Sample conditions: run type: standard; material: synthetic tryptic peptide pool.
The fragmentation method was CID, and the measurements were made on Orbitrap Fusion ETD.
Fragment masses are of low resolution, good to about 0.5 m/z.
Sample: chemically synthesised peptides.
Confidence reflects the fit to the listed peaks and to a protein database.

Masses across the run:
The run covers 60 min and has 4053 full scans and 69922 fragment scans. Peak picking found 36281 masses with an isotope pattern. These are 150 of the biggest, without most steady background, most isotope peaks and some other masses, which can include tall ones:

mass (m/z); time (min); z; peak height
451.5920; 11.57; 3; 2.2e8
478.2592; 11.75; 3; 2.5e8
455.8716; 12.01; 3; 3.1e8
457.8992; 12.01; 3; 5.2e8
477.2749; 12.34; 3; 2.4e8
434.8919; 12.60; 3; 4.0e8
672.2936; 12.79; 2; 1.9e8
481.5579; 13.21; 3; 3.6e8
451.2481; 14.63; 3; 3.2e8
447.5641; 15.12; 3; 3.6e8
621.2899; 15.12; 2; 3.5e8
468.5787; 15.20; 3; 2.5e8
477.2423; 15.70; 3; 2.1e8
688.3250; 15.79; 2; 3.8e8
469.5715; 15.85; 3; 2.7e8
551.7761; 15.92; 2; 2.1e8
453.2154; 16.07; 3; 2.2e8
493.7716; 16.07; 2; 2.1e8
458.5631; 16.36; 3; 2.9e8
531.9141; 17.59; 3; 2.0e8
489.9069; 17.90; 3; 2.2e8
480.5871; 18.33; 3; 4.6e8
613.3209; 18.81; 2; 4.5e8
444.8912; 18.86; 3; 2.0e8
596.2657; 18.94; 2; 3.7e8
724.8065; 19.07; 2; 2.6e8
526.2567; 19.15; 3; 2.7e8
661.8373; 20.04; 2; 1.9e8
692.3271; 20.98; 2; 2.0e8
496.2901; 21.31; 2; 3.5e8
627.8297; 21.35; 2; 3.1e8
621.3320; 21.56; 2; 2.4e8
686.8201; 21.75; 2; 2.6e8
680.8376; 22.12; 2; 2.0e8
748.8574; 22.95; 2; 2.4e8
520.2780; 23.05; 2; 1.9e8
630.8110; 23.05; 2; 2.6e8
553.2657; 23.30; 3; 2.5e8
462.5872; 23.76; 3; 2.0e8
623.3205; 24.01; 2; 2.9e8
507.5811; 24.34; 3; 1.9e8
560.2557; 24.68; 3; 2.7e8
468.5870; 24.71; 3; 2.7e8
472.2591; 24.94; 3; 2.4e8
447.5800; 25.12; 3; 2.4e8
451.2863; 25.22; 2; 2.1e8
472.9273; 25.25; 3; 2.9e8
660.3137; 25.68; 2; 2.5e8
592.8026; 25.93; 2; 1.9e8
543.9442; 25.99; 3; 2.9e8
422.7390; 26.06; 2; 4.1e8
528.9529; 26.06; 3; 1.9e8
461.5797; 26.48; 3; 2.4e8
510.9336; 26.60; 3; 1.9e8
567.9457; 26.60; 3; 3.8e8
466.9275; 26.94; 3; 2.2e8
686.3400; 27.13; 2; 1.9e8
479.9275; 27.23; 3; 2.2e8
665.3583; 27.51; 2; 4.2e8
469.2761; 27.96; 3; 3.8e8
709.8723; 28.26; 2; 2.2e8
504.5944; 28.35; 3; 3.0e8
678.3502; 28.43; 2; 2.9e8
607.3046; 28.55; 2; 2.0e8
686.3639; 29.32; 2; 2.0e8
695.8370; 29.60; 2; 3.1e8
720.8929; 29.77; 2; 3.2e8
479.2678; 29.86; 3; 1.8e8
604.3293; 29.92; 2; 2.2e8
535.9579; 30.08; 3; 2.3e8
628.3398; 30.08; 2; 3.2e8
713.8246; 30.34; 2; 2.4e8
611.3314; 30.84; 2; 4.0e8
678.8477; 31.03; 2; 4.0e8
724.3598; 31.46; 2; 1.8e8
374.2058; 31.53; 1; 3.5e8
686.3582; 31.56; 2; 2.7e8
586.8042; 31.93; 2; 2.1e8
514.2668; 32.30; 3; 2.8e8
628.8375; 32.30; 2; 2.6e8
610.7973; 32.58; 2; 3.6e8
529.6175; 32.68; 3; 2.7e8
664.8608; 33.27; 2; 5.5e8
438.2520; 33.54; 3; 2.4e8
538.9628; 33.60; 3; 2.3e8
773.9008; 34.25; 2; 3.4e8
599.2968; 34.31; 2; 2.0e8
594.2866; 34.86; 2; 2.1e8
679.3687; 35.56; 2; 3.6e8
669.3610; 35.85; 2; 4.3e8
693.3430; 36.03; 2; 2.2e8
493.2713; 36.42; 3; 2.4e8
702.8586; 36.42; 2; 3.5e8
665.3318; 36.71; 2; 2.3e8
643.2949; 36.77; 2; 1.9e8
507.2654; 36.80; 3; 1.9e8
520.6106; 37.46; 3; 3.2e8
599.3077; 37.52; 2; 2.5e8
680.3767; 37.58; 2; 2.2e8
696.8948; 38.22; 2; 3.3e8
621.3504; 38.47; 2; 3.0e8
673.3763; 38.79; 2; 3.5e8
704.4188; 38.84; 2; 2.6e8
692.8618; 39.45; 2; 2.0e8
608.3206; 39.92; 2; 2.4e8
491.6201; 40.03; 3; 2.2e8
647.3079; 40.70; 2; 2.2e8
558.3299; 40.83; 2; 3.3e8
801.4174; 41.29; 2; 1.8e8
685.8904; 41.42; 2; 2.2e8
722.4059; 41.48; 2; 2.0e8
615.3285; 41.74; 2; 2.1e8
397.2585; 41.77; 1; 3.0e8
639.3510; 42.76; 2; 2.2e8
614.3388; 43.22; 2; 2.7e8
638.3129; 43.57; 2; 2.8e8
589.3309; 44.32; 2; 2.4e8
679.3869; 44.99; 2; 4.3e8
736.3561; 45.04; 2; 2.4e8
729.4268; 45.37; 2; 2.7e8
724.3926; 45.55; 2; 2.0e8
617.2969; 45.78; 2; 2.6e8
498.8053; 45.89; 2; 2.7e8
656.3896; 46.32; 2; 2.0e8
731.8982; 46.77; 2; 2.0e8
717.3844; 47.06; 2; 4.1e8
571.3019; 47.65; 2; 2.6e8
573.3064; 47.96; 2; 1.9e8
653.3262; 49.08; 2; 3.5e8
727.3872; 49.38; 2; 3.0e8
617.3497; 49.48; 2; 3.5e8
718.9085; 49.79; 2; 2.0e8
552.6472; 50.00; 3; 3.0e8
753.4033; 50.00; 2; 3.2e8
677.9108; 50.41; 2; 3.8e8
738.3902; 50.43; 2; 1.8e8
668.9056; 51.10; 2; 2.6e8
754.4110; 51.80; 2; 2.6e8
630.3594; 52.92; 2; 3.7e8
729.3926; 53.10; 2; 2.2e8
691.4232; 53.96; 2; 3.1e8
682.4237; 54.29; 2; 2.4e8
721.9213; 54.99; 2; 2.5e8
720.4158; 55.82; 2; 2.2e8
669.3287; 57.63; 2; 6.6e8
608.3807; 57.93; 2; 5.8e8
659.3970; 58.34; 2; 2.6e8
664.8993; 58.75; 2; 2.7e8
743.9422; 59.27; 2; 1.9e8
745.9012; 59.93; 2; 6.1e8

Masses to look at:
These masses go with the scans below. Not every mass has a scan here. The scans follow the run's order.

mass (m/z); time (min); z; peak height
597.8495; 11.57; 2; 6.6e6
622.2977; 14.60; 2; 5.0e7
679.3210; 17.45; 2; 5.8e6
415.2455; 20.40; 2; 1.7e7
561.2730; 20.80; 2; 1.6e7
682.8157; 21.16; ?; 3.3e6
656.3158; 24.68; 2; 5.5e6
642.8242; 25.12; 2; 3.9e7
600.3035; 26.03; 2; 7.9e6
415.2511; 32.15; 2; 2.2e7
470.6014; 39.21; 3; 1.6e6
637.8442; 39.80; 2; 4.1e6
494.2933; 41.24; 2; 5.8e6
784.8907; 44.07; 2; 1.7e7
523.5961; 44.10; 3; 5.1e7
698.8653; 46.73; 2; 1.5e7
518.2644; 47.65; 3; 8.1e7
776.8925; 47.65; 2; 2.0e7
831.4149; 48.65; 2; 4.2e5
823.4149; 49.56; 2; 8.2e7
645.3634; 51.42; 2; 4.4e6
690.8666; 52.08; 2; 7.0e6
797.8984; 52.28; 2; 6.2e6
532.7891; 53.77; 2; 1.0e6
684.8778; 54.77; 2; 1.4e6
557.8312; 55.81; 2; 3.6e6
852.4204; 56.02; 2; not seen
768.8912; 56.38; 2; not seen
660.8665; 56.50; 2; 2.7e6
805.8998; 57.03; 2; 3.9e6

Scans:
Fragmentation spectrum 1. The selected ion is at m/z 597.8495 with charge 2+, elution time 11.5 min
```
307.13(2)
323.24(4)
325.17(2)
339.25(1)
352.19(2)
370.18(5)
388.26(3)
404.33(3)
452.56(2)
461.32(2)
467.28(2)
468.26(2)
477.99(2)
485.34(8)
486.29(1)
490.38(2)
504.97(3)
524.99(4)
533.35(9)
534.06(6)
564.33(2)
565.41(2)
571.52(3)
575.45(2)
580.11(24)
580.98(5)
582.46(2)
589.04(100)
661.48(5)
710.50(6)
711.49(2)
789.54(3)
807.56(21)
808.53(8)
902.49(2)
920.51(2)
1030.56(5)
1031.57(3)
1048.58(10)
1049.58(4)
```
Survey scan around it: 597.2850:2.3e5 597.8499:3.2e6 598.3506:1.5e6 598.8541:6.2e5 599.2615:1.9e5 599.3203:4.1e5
Match: EGSNPPKPLKK, confident, 99%
Ions assigned: 370.18 b4-H2O, 485.34 y4, 486.29 y4 iso1, 504.97 y9++, 533.35 y10++, 589.04 p-H2O++, 807.56 y7, 808.53 y7 iso1, 902.49 b9-H2O, 920.51 b9, 1030.56 b10-H2O, 1048.58 b10, 1049.58 b10 iso1

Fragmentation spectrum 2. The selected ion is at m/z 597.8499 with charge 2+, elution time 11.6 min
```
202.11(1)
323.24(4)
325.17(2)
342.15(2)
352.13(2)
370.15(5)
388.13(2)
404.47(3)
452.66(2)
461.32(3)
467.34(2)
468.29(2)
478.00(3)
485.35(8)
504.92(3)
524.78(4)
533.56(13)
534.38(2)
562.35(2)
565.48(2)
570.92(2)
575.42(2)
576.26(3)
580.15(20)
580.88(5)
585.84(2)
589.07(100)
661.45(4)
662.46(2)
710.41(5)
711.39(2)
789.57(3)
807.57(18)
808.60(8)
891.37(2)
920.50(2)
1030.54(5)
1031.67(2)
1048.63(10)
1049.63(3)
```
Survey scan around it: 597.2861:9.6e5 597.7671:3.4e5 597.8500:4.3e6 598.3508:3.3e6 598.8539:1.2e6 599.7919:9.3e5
The same precursor as scan 1 and at about the same time. The peaks in common include scan 1's b9, b10, y4, y7, y9++ and y10++.
Match: EGSNPPKPLKK, confident, 99%
Ions assigned: 370.15 b4-H2O, 388.13 b4, 461.32 y8++, 485.35 y4, 504.92 y9++, 533.56 y10++, 589.07 p-H2O++, 710.41 b7, 711.39 b7 iso1, 807.57 y7, 808.60 y7 iso1, 920.50 b9, 1030.54 b10-H2O, 1048.63 b10, 1049.63 b10 iso1

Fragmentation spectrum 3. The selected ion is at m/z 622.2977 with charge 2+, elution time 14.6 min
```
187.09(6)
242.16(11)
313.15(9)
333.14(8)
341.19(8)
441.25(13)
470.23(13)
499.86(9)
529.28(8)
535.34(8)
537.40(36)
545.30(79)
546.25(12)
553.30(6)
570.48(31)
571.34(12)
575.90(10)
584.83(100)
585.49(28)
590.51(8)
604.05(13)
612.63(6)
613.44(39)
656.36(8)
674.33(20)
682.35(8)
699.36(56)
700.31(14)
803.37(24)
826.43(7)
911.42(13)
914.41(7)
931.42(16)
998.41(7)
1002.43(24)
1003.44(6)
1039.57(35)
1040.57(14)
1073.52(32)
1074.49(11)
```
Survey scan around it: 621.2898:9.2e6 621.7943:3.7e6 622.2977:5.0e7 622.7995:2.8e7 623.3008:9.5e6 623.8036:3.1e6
Match: AVAAQEEPDKEG, confident, 99%
Ions assigned: 187.09 y2-H2O, 242.16 b3, 313.15 b4, 333.14 y3, 441.25 b5, 537.40 y10++, 545.30 y5, 546.25 y5 iso1, 553.30 b6-NH3, 570.48 b6, 571.34 b6 iso1, 584.83 b11++, 613.44 p-H2O++, 656.36 y6-H2O, 674.33 y6, 682.35 b7-NH3, 699.36 b7, 700.31 b7 iso1, 803.37 y7, 911.42 b9, 914.41 y8-NH3, 931.42 y8, 1002.43 y9, 1003.44 y9 iso1, 1039.57 b10, 1040.57 b10 iso1, 1073.52 y10, 1074.49 y10 iso1

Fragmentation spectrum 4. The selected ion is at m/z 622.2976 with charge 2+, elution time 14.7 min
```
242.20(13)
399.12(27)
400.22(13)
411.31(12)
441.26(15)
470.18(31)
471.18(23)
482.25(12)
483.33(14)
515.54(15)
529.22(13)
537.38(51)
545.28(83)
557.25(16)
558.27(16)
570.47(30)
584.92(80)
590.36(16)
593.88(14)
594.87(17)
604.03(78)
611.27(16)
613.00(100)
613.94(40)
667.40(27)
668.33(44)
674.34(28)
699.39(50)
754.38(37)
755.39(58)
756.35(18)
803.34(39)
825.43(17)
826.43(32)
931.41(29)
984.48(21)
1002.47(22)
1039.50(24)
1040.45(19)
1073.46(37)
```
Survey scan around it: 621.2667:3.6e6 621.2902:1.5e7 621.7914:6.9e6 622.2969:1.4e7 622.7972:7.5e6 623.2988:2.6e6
The same precursor as scan 3 and at about the same time. The peaks in common include scan 3's b11++, y5, y6, y7, y8, y9, y10 and y10++.
Match: AVAAQEEPDKEG, confident, 99%
Ions assigned: 242.20 b3, 441.26 b5, 537.38 y10++, 545.28 y5, 584.92 b11++, 613.00 p-H2O++, 674.34 y6, 699.39 b7, 803.34 y7, 931.41 y8, 984.48 y9-H2O, 1002.47 y9, 1039.50 b10, 1040.45 b10 iso1, 1073.46 y10

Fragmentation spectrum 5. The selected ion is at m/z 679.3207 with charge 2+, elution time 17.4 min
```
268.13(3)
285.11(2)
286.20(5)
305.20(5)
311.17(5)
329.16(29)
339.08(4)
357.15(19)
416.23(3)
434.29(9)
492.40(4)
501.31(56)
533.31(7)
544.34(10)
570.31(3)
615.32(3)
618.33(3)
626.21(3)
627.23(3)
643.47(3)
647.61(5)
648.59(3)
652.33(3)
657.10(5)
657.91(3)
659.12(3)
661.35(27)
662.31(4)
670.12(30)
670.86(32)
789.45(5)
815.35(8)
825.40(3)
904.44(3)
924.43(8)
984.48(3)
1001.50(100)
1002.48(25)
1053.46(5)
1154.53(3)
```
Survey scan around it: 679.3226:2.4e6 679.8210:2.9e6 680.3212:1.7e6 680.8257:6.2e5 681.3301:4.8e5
Match: TD[-18.0106]SAPDQQVETGK, tentative, 40% / TDS[-18.0106]APDQQVETGK, doubtful, 25% / T[-18.0106]DSAPDQQVETGK, doubtful, 20%
Ions assigned, assuming the first: 268.13 b3-H2O, 286.20 b3, 305.20 y3, 329.16 a4, 339.08 b4-H2O, 357.15 b4, 416.23 y4-H2O, 434.29 y4, 501.31 y9++, 533.31 y5, 643.47 y6-H2O, 661.35 y6, 662.31 y6 iso1, 670.12 p-H2O++, 789.45 y7, 825.40 b8, 904.44 y8, 924.43 b9, 984.48 y9-NH3, 1001.50 y9, 1002.48 y9 iso1, 1053.46 b10, 1154.53 b11

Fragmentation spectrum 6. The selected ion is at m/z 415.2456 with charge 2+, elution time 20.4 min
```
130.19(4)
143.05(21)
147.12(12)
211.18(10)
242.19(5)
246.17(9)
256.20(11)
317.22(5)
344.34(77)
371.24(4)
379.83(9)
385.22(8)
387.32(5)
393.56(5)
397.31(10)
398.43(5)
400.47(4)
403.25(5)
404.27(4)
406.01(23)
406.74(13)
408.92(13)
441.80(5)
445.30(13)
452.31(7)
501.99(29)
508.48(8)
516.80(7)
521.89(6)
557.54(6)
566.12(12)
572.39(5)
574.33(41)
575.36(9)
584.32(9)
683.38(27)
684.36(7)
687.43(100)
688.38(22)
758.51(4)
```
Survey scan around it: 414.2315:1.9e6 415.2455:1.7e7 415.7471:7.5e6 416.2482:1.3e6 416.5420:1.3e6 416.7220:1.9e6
Match: AALEQAVK, confident, 99%
Ions assigned: 130.19 y1-NH3, 143.05 b2, 147.12 y1, 246.17 y2, 256.20 b3, 317.22 y3, 344.34 y6++, 379.83 y7++, 385.22 b4, 445.30 y4, 574.33 y5, 575.36 y5 iso1, 584.32 b6, 683.38 b7, 684.36 b7 iso1, 687.43 y6, 688.38 y6 iso1, 758.51 y7

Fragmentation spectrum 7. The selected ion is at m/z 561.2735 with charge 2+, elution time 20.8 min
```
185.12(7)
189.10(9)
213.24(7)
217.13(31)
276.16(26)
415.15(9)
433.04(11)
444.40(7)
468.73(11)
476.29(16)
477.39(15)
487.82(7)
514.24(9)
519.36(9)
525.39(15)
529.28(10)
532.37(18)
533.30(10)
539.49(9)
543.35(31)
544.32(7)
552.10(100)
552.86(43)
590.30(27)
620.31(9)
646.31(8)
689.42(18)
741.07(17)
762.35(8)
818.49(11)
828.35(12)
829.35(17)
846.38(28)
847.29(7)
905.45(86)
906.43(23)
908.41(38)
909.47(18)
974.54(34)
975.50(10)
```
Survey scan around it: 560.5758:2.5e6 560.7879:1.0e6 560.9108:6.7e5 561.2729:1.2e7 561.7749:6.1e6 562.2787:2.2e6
Match: SESEVNSLKE, confident, 99%
Ions assigned: 189.10 a2, 217.13 b2, 276.16 y2 or a3, 415.15 b4-H2O, 433.04 b4, 444.40 y8-H2O++, 476.29 y4, 487.82 b9++, 514.24 b5-H2O, 532.37 b5, 552.10 p-H2O++, 590.30 y5, 646.31 b6, 689.42 y6, 818.49 y7, 828.35 b8-H2O, 829.35 b8-NH3, 846.38 b8, 847.29 b8 iso1, 905.45 y8, 906.43 y8 iso1, 974.54 b9, 975.50 b9 iso1

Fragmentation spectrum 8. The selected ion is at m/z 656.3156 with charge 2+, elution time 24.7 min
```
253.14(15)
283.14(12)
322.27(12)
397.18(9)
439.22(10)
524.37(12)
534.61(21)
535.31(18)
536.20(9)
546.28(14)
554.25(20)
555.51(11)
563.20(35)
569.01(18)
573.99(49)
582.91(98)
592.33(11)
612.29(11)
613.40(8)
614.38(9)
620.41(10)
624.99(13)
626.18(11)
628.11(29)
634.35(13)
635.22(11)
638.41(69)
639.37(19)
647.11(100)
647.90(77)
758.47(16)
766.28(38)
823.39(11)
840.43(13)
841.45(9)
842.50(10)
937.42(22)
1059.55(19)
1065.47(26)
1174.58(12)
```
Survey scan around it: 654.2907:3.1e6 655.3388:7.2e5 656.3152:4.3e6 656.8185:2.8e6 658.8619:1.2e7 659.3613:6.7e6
Match: HDGEDVLGNKVE, confident, 99%
Ions assigned: 253.14 b2, 439.22 b4, 546.28 y5, 554.25 b5, 573.99 b11-H2O++, 582.91 b11++, 647.11 p-H2O++, 758.47 y7, 766.28 b7, 823.39 b8, 937.42 b9, 1059.55 y10, 1065.47 b10, 1174.58 y11

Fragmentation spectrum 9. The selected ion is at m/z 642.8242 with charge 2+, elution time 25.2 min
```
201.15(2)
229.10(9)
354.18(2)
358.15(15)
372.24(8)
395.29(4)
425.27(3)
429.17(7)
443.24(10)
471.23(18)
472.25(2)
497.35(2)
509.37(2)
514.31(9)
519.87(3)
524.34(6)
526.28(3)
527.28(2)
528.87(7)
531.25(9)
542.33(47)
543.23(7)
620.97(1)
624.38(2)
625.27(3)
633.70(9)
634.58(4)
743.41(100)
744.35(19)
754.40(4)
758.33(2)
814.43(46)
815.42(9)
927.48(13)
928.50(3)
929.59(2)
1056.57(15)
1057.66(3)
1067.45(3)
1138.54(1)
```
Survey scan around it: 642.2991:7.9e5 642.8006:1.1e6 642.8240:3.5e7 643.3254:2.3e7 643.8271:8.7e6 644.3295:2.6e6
Match: VEEIAPDPSEAK, confident, 99%
Ions assigned: 229.10 b2, 358.15 b3, 372.24 y7++, 443.24 a4, 471.23 b4, 472.25 b4 iso1, 514.31 a5 or y5-NH3, 519.87 y10-H2O++, 524.34 b5-H2O, 528.87 y10++, 531.25 y5, 542.33 b5, 543.23 b5 iso1, 633.70 p-H2O++, 743.41 y7, 744.35 y7 iso1, 754.40 b7, 814.43 y8, 815.42 y8 iso1, 927.48 y9, 928.50 y9 iso1, 1056.57 y10, 1057.66 y10 iso1, 1067.45 b10, 1138.54 b11

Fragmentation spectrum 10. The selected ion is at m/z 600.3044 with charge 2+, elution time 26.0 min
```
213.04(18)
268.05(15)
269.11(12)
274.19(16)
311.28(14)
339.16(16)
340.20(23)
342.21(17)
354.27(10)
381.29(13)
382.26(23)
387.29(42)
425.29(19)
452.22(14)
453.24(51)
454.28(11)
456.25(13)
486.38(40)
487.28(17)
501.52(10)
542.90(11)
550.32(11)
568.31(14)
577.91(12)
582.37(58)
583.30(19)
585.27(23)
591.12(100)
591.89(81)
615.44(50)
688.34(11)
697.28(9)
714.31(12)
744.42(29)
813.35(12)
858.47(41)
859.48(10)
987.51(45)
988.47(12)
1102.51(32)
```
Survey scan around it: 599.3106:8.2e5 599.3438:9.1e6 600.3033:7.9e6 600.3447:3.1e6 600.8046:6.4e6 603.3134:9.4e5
Match: PDENEEVIVR, confident, 99%
Ions assigned: 213.04 b2, 274.19 y2, 342.21 b3, 387.29 y3, 456.25 b4, 486.38 y4, 487.28 y4 iso1, 542.90 y9-H2O++, 585.27 b5, 591.12 p-H2O++, 615.44 y5, 697.28 b6-NH3, 714.31 b6, 744.42 y6, 813.35 b7, 858.47 y7, 859.48 y7 iso1, 987.51 y8, 988.47 y8 iso1, 1102.51 y9

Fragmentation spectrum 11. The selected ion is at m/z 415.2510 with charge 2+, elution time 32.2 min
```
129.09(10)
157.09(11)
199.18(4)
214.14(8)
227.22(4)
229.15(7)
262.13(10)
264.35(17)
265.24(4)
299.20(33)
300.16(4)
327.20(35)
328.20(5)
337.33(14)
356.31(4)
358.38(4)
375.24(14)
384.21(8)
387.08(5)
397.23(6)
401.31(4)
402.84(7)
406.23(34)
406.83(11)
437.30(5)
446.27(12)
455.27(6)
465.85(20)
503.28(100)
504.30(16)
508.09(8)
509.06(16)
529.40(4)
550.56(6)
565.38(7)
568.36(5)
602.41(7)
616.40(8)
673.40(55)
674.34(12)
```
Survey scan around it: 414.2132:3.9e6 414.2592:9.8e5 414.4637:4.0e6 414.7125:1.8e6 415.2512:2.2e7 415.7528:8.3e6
Match: GVGLGALSR, confident, 99%
Ions assigned: 129.09 a2, 157.09 b2, 214.14 b3, 262.13 y2, 327.20 b4, 337.33 y7++, 356.31 a5, 375.24 y3, 384.21 b5, 406.23 p-H2O++, 437.30 b6-H2O, 446.27 y4, 455.27 b6, 503.28 y5, 504.30 y5 iso1, 568.36 b7, 616.40 y6, 673.40 y7, 674.34 y7 iso1

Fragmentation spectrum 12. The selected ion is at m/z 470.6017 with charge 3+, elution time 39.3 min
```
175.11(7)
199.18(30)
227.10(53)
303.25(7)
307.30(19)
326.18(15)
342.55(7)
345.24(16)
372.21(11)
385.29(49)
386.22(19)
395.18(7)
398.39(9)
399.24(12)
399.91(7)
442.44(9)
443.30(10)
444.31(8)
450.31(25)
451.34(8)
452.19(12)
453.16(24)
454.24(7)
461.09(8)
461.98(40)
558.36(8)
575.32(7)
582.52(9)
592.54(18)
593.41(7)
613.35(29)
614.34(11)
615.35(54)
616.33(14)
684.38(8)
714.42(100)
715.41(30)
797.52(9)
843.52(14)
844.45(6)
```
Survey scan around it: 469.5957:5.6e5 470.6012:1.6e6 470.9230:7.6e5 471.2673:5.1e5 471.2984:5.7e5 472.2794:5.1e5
Match: LLKEELAYFQR, confident, 99%
Ions assigned: 175.11 y1, 199.18 a2, 227.10 b2, 303.25 y2, 307.30 b5++ or y4++, 399.24 y6++ or b7++, 450.31 y3, 451.34 y3 iso1, 592.54 y9++, 613.35 y4 or b5, 684.38 y5, 797.52 b7 or y6

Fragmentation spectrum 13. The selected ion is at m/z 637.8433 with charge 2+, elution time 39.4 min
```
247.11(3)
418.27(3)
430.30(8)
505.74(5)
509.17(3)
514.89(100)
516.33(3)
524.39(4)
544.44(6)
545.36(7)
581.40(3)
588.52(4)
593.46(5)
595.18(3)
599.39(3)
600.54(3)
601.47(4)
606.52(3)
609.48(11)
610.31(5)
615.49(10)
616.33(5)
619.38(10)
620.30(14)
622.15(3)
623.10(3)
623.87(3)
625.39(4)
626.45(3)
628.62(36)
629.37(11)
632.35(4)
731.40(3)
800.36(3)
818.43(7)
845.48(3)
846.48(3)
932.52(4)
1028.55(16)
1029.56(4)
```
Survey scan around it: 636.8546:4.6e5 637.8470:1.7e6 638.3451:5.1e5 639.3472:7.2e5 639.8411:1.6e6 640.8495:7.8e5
Match: VFPLSVSDSPAR, confident, 99%
Ions assigned: 247.11 b2, 430.30 y4, 514.89 y10++, 516.33 a5, 544.44 b5, 545.36 y5, 588.52 y11++, 625.39 b6-H2O, 628.62 p-H2O++, 632.35 y6, 731.40 y7, 800.36 y8-H2O, 818.43 y8, 845.48 b8, 932.52 b9, 1028.55 y10, 1029.56 b10

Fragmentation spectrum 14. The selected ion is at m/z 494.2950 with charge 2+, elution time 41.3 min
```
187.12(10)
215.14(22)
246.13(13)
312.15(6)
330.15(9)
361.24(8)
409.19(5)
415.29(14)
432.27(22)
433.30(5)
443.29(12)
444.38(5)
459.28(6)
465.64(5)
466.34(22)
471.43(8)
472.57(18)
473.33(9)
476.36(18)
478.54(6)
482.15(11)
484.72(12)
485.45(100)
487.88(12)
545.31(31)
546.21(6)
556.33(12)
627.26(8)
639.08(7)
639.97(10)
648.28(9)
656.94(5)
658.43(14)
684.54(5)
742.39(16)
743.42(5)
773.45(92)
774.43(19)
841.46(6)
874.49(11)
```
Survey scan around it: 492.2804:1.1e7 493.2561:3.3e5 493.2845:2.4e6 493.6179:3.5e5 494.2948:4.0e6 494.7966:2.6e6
Match: LTDILADVK, confident, 99%
Ions assigned: 187.12 a2, 215.14 b2, 246.13 y2, 312.15 b3-H2O, 330.15 b3, 361.24 y3, 415.29 a4 or y4-NH3, 432.27 y4, 433.30 y4 iso1, 443.29 b4, 444.38 b4 iso1, 485.45 p-H2O++, 545.31 y5, 546.21 y5 iso1, 556.33 b5, 627.26 b6, 658.43 y6, 742.39 b7, 743.42 b7 iso1, 773.45 y7, 774.43 y7 iso1, 841.46 b8, 874.49 y8

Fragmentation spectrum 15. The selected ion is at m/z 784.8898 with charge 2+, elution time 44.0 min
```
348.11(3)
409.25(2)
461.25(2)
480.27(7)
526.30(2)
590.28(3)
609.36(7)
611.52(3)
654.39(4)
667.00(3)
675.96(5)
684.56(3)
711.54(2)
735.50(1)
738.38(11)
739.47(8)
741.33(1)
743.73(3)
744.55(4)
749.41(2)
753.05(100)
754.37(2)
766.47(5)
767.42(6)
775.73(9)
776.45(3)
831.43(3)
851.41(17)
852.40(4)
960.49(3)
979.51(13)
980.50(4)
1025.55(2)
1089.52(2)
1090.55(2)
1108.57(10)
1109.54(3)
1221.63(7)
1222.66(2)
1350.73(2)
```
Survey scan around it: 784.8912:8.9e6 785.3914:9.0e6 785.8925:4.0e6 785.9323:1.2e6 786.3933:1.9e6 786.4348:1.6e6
Match: M[+15.9949]AELEKLEEAFSR, confident, 99%
Ions assigned: 348.11 b3, 409.25 y3, 461.25 b4, 480.27 y4, 590.28 b5, 609.36 y5, 611.52 y10++, 675.96 y11++, 711.54 y12++, 738.38 y6, 775.73 p-H2O++, 831.43 b7, 851.41 y7, 852.40 y7 iso1, 960.49 b8, 979.51 y8, 980.50 y8 iso1, 1089.52 b9, 1108.57 y9, 1109.54 y9 iso1, 1221.63 y10, 1222.66 y10 iso1, 1350.73 y11

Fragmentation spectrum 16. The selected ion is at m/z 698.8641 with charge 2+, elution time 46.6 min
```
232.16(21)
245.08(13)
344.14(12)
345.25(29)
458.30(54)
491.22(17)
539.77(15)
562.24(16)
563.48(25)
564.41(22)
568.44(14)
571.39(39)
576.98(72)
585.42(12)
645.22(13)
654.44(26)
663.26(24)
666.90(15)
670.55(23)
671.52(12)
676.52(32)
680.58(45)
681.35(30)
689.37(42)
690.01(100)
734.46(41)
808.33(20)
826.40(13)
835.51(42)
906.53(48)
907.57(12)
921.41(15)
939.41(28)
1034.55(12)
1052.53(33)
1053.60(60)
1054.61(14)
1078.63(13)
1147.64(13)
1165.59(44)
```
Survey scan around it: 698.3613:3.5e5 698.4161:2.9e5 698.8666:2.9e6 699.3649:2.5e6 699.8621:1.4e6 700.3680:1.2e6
Match: DEVM[+15.9949]ATYILLGR, confident, 99%
Ions assigned: 232.16 y2, 245.08 b2, 344.14 b3, 345.25 y3, 458.30 y4, 491.22 b4, 562.24 b5, 571.39 y5, 576.98 y10++, 645.22 b6-H2O, 663.26 b6, 690.01 p-H2O++, 734.46 y6, 808.33 b7-H2O, 826.40 b7, 835.51 y7, 906.53 y8, 907.57 y8 iso1, 921.41 b8-H2O, 939.41 b8, 1034.55 b9-H2O, 1052.53 b9, 1053.60 y9, 1054.61 y9 iso1, 1147.64 b10-H2O, 1165.59 b10

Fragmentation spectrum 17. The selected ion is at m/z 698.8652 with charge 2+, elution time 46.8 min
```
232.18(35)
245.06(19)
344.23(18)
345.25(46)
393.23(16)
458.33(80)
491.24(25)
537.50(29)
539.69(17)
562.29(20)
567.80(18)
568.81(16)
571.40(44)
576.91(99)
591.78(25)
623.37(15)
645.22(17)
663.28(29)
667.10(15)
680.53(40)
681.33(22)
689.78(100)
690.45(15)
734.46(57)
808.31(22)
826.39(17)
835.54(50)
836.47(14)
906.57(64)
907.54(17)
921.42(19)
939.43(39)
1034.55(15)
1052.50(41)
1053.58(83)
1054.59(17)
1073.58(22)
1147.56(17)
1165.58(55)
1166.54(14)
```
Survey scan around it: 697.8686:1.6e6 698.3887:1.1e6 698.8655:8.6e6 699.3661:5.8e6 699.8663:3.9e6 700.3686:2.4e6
Same precursor as scan 16 and at about the same time. The peaks in common include scan 16's y3, y4, y5, y6, y7, y8, y9 and y10++.
Match: DEVM[+15.9949]ATYILLGR, confident, 99%
Ions assigned: 232.18 y2, 245.06 b2, 344.23 b3, 345.25 y3, 458.33 y4, 491.24 b4, 562.29 b5, 567.80 y10-H2O++, 571.40 y5, 576.91 y10++, 645.22 b6-H2O, 663.28 b6, 689.78 p-H2O++, 734.46 y6, 808.31 b7-H2O, 826.39 b7, 835.54 y7, 836.47 y7 iso1, 906.57 y8, 907.54 y8 iso1, 921.42 b8-H2O, 939.43 b8, 1034.55 b9-H2O, 1052.50 b9, 1053.58 y9, 1054.59 y9 iso1, 1147.56 b10-H2O, 1165.58 b10, 1166.54 b10 iso1

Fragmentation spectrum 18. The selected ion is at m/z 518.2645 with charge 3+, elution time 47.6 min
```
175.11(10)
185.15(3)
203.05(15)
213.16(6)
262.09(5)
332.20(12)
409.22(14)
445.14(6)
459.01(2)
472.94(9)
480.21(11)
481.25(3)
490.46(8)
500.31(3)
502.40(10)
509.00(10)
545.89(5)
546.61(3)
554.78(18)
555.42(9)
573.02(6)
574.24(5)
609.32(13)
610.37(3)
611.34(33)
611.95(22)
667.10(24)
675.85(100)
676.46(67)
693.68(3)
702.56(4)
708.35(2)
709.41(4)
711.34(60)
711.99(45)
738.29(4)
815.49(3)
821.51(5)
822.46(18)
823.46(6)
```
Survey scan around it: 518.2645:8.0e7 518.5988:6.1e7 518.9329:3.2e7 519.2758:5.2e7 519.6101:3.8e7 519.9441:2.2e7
Relative to scan 15, this peptide measures about 15.99 Da lighter. Shared peaks include scan 15's y3, y4, y5, y6, y10++, y11++ and y12++. Moved by the same mass: scan 15's b3 to 332.20, b4 to 445.14, b5 to 574.24, b7 to 815.49.
Match: MAELEKLEEAFSR, confident, 99%
Ions assigned: 175.11 y1, 185.15 b2-H2O, 203.05 b2, 262.09 y2, 332.20 b3, 409.22 y3, 445.14 b4, 472.94 b8++, 480.21 y4, 490.46 y8++, 545.89 y9-H2O++, 554.78 y9++, 573.02 b10++, 574.24 b5, 609.32 y5, 610.37 y5 iso1, 611.34 y10++, 675.85 y11++, 711.34 y12++, 738.29 y6, 815.49 b7

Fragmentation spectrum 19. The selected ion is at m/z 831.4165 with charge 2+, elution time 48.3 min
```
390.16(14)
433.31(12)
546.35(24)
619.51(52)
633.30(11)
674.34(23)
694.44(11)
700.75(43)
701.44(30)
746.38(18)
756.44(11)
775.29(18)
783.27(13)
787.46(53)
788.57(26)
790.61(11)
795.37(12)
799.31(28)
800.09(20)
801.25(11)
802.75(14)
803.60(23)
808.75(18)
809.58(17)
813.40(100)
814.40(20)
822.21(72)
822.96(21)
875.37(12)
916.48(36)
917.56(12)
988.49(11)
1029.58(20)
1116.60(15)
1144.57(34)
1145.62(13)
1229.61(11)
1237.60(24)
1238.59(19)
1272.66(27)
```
Match: M[+15.9949]ELQDLELQLEER, fairly confident, 90%
Ions assigned: 390.16 b3, 433.31 y3, 546.35 y4, 633.30 b5, 674.34 y5, 746.38 b6, 787.46 y6, 788.57 y6 iso1, 822.21 p-H2O++, 875.37 b7, 916.48 y7, 917.56 y7 iso1, 988.49 b8, 1029.58 y8, 1116.60 b9, 1144.57 y9, 1145.62 y9 iso1, 1229.61 b10, 1272.66 y10

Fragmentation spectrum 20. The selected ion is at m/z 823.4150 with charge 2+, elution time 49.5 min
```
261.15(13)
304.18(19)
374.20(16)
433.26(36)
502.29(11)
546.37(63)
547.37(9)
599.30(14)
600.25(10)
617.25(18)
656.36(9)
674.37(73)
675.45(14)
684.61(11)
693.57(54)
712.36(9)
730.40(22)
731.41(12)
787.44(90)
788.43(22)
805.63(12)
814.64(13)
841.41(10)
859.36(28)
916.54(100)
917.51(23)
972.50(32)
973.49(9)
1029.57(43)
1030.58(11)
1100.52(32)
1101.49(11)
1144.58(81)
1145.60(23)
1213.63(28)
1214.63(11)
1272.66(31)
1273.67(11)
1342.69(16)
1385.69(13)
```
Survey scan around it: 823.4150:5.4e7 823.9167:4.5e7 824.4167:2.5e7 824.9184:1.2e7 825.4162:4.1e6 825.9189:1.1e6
Relative to scan 19, the neutral mass is about 16.00 Da lighter. Recurring here: that scan's y3, y4, y5, y6, y7, y8, y9 and y10. Shifted by that mass: scan 19's b3 to 374.20, b5 to 617.25, b6 to 730.40, b7 to 859.36, b8 to 972.50.
Match: MELQDLELQLEER, confident, 99%
Ions assigned: 261.15 b2, 304.18 y2, 374.20 b3, 433.26 y3, 502.29 b4, 546.37 y4, 547.37 y4 iso1, 599.30 b5-H2O, 617.25 b5, 656.36 y5-H2O, 674.37 y5, 675.45 y5 iso1, 684.61 y11-H2O++, 693.57 y11++, 712.36 b6-H2O, 730.40 b6, 731.41 b6 iso1, 787.44 y6, 788.43 y6 iso1, 814.64 p-H2O++, 841.41 b7-H2O, 859.36 b7, 916.54 y7, 917.51 y7 iso1, 972.50 b8, 973.49 b8 iso1, 1029.57 y8, 1030.58 y8 iso1, 1100.52 b9, 1101.49 b9 iso1, 1144.58 y9, 1145.60 y9 iso1, 1213.63 b10, 1214.63 b10 iso1, 1272.66 y10, 1273.67 y10 iso1, 1342.69 b11, 1385.69 y11

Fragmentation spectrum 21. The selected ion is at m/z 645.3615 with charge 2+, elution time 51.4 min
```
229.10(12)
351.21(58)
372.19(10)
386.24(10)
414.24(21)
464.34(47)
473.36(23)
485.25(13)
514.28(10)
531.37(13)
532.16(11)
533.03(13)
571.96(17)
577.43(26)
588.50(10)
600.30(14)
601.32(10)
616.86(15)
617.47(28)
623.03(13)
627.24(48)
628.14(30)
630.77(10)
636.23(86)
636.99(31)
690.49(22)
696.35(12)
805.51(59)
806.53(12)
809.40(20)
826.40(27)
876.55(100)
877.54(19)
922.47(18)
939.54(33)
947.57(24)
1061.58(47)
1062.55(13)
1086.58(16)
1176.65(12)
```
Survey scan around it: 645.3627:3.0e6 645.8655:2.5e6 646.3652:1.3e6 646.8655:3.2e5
Match: IDNAADLLIFGK, confident, 99%
Ions assigned: 229.10 b2, 351.21 y3, 386.24 a4, 414.24 b4, 464.34 y4, 485.25 b5, 531.37 y10++, 577.43 y5, 600.30 b6, 636.23 p-H2O++, 690.49 y6, 696.35 b7-NH3, 805.51 y7, 806.53 y7 iso1, 809.40 b8-NH3, 826.40 b8, 876.55 y8, 877.54 y8 iso1, 922.47 b9-NH3, 939.54 b9, 947.57 y9, 1061.58 y10, 1062.55 y10 iso1, 1086.58 b10, 1176.65 y11

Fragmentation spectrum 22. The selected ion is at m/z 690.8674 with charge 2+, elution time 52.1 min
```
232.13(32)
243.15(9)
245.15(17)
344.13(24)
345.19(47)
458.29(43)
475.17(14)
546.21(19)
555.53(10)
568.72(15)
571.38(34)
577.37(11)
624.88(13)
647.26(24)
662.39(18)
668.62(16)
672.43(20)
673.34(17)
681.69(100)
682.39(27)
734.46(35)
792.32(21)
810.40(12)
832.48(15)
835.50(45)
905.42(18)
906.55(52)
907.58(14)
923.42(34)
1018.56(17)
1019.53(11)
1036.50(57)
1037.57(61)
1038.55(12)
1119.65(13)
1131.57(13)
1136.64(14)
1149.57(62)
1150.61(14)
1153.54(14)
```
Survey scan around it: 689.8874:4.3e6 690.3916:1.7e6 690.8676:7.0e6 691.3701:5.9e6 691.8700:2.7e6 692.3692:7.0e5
Relative to scan 16, the neutral mass is about 15.99 Da lighter. Recurring here: scan 16's b3, y2, y3, y4, y5, y6, y7 and y8. Moved by the same mass: scan 16's b4 to 475.17, b5 to 546.21, b6 to 647.26, b7 to 810.40, b8 to 923.42.
Match: DEVMATYILLGR, confident, 99%
Ions assigned: 232.13 y2, 245.15 b2, 344.13 b3, 345.19 y3, 458.29 y4, 475.17 b4, 546.21 b5, 568.72 y10++, 571.38 y5, 647.26 b6, 681.69 p-H2O++, 734.46 y6, 792.32 b7-H2O, 810.40 b7, 835.50 y7, 905.42 b8-H2O, 906.55 y8, 907.58 y8 iso1, 923.42 b8, 1018.56 b9-H2O, 1036.50 b9, 1037.57 y9, 1038.55 y9 iso1, 1119.65 y10-NH3, 1131.57 b10-H2O, 1136.64 y10, 1149.57 b10, 1150.61 b10 iso1

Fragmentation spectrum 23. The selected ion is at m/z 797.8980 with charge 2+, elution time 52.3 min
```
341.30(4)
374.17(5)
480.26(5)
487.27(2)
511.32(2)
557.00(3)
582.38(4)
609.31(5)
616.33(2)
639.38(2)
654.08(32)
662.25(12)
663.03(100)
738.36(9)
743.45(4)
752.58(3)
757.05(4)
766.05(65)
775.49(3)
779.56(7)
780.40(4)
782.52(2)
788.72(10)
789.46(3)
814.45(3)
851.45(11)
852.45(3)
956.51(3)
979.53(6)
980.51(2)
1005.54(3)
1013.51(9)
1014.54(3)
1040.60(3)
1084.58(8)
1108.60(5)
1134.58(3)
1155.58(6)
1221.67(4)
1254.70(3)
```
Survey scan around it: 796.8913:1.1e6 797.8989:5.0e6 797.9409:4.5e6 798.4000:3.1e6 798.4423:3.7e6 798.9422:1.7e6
Match: [+42.0106]-MAELEKLEEAFSR, doubtful, 35% / another sequence or form, leaning, 65%
Ions assigned: 374.17 b3, 480.26 y4, 487.27 b4, 609.31 y5, 616.33 b5, 738.36 y6, 788.72 p-H2O++, 851.45 y7, 852.45 y7 iso1, 979.53 y8, 980.51 y8 iso1, 1108.60 y9, 1221.67 y10

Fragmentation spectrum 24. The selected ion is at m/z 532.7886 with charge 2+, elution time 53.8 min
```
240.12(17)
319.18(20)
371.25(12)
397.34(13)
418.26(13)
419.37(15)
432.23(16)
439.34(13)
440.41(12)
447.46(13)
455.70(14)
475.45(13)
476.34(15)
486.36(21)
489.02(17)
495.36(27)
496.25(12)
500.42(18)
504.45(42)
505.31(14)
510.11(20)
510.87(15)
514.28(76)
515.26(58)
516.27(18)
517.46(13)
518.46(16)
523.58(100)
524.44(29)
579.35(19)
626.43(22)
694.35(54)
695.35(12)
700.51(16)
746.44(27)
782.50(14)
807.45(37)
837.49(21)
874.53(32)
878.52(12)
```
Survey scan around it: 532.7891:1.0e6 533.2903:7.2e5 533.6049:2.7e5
Match: GSLLDFLKDG, confident, 99%
Ions assigned: 240.12 b3-H2O, 319.18 y3, 371.25 b4, 432.23 y4, 486.36 b5, 495.36 b9++ or y9-H2O++, 504.45 y9++, 523.58 p-H2O++, 579.35 y5, 694.35 y6, 695.35 y6 iso1, 746.44 b7, 807.45 y7, 874.53 b8

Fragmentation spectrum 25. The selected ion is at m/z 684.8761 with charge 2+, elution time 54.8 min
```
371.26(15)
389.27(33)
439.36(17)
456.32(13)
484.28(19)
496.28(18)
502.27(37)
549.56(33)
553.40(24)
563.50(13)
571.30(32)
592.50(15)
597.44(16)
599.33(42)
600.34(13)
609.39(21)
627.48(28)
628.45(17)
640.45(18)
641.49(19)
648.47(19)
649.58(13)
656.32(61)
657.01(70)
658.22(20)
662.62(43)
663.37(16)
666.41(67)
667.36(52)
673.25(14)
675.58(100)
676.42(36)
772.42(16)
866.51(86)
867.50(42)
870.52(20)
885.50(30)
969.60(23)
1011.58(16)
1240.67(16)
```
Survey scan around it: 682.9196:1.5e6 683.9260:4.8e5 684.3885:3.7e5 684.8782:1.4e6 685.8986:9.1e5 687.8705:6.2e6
Match: GVDLVLNSLAEE[-18.0106]K, tentative, 40% / GVDLVLNSLAE[-18.0106]EK, tentative, 40% / another sequence or form, doubtful, 20%
Ions assigned, assuming the first: 456.32 a5, 484.28 b5, 549.56 y10++, 553.40 y5-H2O, 571.30 y5, 597.44 b6, 656.32 y12++, 675.58 p-H2O++, 772.42 y7, 885.50 y8

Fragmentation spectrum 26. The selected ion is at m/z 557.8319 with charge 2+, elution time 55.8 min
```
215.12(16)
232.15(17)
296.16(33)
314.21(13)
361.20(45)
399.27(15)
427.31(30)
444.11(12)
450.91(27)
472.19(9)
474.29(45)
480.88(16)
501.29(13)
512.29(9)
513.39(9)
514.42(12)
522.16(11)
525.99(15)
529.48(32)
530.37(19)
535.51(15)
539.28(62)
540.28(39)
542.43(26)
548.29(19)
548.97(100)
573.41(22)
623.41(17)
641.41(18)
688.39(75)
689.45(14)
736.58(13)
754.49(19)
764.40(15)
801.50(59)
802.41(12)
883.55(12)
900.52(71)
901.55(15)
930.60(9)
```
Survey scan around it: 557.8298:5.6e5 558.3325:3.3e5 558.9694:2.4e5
Match: LTVLDVLEGR, confident, 99%
Ions assigned: 215.12 b2, 232.15 y2, 296.16 b3-H2O, 314.21 b3, 361.20 y3, 399.27 a4, 427.31 b4, 450.91 y8++, 474.29 y4, 501.29 y9++, 542.43 b5, 548.97 p-H2O++, 573.41 y5, 623.41 b6-H2O, 641.41 b6, 688.39 y6, 689.45 y6 iso1, 736.58 b7-H2O, 754.49 b7, 801.50 y7, 802.41 y7 iso1, 883.55 b8, 900.52 y8, 901.55 y8 iso1

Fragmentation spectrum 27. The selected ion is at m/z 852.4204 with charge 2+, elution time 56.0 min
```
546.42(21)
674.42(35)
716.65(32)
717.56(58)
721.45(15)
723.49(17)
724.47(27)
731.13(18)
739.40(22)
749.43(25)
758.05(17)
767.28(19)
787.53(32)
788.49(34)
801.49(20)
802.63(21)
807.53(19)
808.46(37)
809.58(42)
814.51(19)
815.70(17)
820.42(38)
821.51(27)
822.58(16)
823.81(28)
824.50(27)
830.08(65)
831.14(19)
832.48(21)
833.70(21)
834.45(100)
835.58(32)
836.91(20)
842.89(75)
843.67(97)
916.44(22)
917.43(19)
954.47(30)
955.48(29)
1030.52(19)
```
Match: unidentified

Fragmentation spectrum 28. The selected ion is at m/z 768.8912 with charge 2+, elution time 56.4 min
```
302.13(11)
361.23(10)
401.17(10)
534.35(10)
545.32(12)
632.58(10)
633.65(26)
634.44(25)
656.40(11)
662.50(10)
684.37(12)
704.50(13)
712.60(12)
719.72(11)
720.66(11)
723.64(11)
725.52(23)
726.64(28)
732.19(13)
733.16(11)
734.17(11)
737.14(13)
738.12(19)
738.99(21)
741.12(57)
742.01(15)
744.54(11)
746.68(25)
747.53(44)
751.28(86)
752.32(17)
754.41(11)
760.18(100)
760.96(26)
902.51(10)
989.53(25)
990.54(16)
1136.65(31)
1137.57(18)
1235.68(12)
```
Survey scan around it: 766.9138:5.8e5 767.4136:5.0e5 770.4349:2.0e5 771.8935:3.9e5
Match: WDVFSEN[+0.9840]LLADVK, fairly confident, 95%
Ions assigned: 302.13 b2, 361.23 y3, 401.17 b3, 545.32 y5, 760.18 p-H2O++, 902.51 y8, 989.53 y9, 990.54 y9 iso1, 1136.65 y10, 1137.57 y10 iso1, 1235.68 y11

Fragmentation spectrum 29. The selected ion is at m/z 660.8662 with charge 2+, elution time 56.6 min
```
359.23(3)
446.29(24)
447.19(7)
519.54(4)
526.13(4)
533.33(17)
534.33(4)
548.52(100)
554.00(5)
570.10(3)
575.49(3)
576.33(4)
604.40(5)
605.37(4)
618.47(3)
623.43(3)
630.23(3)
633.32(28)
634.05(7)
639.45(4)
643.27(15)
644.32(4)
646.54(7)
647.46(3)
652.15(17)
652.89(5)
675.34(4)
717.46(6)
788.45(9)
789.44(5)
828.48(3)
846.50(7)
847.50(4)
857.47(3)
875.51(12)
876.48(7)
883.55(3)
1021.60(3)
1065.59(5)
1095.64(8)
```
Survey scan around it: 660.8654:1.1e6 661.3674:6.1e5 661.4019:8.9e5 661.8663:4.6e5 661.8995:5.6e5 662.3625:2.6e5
Match: VDFLEAISSALR, confident, 99%
Ions assigned: 359.23 y3, 446.29 y4, 447.19 y4 iso1, 533.33 y5, 534.33 y5 iso1, 554.00 y10++, 576.33 a5, 604.40 b5, 646.54 y6, 652.15 p-H2O++, 675.34 b6, 717.46 y7, 788.45 b7, 789.44 b7 iso1, 828.48 y8-H2O, 846.50 y8, 857.47 b8-H2O, 875.51 b8, 876.48 b8 iso1

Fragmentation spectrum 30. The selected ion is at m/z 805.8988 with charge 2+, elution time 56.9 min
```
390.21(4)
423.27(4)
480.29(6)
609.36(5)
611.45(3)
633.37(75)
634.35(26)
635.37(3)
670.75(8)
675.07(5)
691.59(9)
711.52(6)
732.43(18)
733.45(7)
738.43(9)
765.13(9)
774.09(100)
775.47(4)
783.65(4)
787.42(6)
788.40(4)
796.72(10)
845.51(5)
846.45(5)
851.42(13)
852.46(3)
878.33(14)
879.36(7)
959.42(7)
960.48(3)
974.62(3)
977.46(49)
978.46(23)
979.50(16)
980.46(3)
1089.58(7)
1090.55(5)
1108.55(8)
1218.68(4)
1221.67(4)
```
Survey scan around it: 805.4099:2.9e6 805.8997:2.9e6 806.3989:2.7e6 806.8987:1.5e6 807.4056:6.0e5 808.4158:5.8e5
Match: [+42.0106]-M[+15.9949]AELEKLEEAFSR, doubtful, 35% / another sequence or form, leaning, 65%
Ions assigned: 390.21 b3, 480.29 y4, 609.36 y5, 611.45 y10++, 711.52 y12++, 732.43 a6, 738.43 y6, 796.72 p-H2O++, 845.51 a7, 851.42 y7, 852.46 y7 iso1, 979.50 y8, 980.46 y8 iso1, 1108.55 y9, 1221.67 y10

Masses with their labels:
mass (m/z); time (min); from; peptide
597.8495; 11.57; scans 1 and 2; EGSNPPKPLKK
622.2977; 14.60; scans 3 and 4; AVAAQEEPDKEG
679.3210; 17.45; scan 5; TD[-18.0106]SAPDQQVETGK (site uncertain)
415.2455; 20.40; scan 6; AALEQAVK
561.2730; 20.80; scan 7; SESEVNSLKE
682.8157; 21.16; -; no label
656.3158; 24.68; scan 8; HDGEDVLGNKVE
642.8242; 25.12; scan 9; VEEIAPDPSEAK
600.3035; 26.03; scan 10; PDENEEVIVR
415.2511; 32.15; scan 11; GVGLGALSR
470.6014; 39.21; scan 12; LLKEELAYFQR
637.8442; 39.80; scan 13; VFPLSVSDSPAR
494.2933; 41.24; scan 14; LTDILADVK
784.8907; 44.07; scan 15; M[+15.9949]AELEKLEEAFSR
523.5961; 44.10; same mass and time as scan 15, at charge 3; M[+15.9949]AELEKLEEAFSR
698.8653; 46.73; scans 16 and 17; DEVM[+15.9949]ATYILLGR
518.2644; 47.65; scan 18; MAELEKLEEAFSR
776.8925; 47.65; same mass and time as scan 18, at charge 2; MAELEKLEEAFSR
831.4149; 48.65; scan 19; M[+15.9949]ELQDLELQLEER
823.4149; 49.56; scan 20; MELQDLELQLEER
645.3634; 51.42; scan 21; IDNAADLLIFGK
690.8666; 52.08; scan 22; DEVMATYILLGR
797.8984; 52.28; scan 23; [+42.0106]-MAELEKLEEAFSR (only a guess)
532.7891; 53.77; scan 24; GSLLDFLKDG
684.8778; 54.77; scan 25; GVDLVLNSLAEE[-18.0106]K (only a guess)
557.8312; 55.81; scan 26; LTVLDVLEGR
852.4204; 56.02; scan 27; no label
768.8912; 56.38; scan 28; WDVFSEN[+0.9840]LLADVK
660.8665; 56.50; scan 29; VDFLEAISSALR
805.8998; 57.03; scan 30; [+42.0106]-M[+15.9949]AELEKLEEAFSR (only a guess)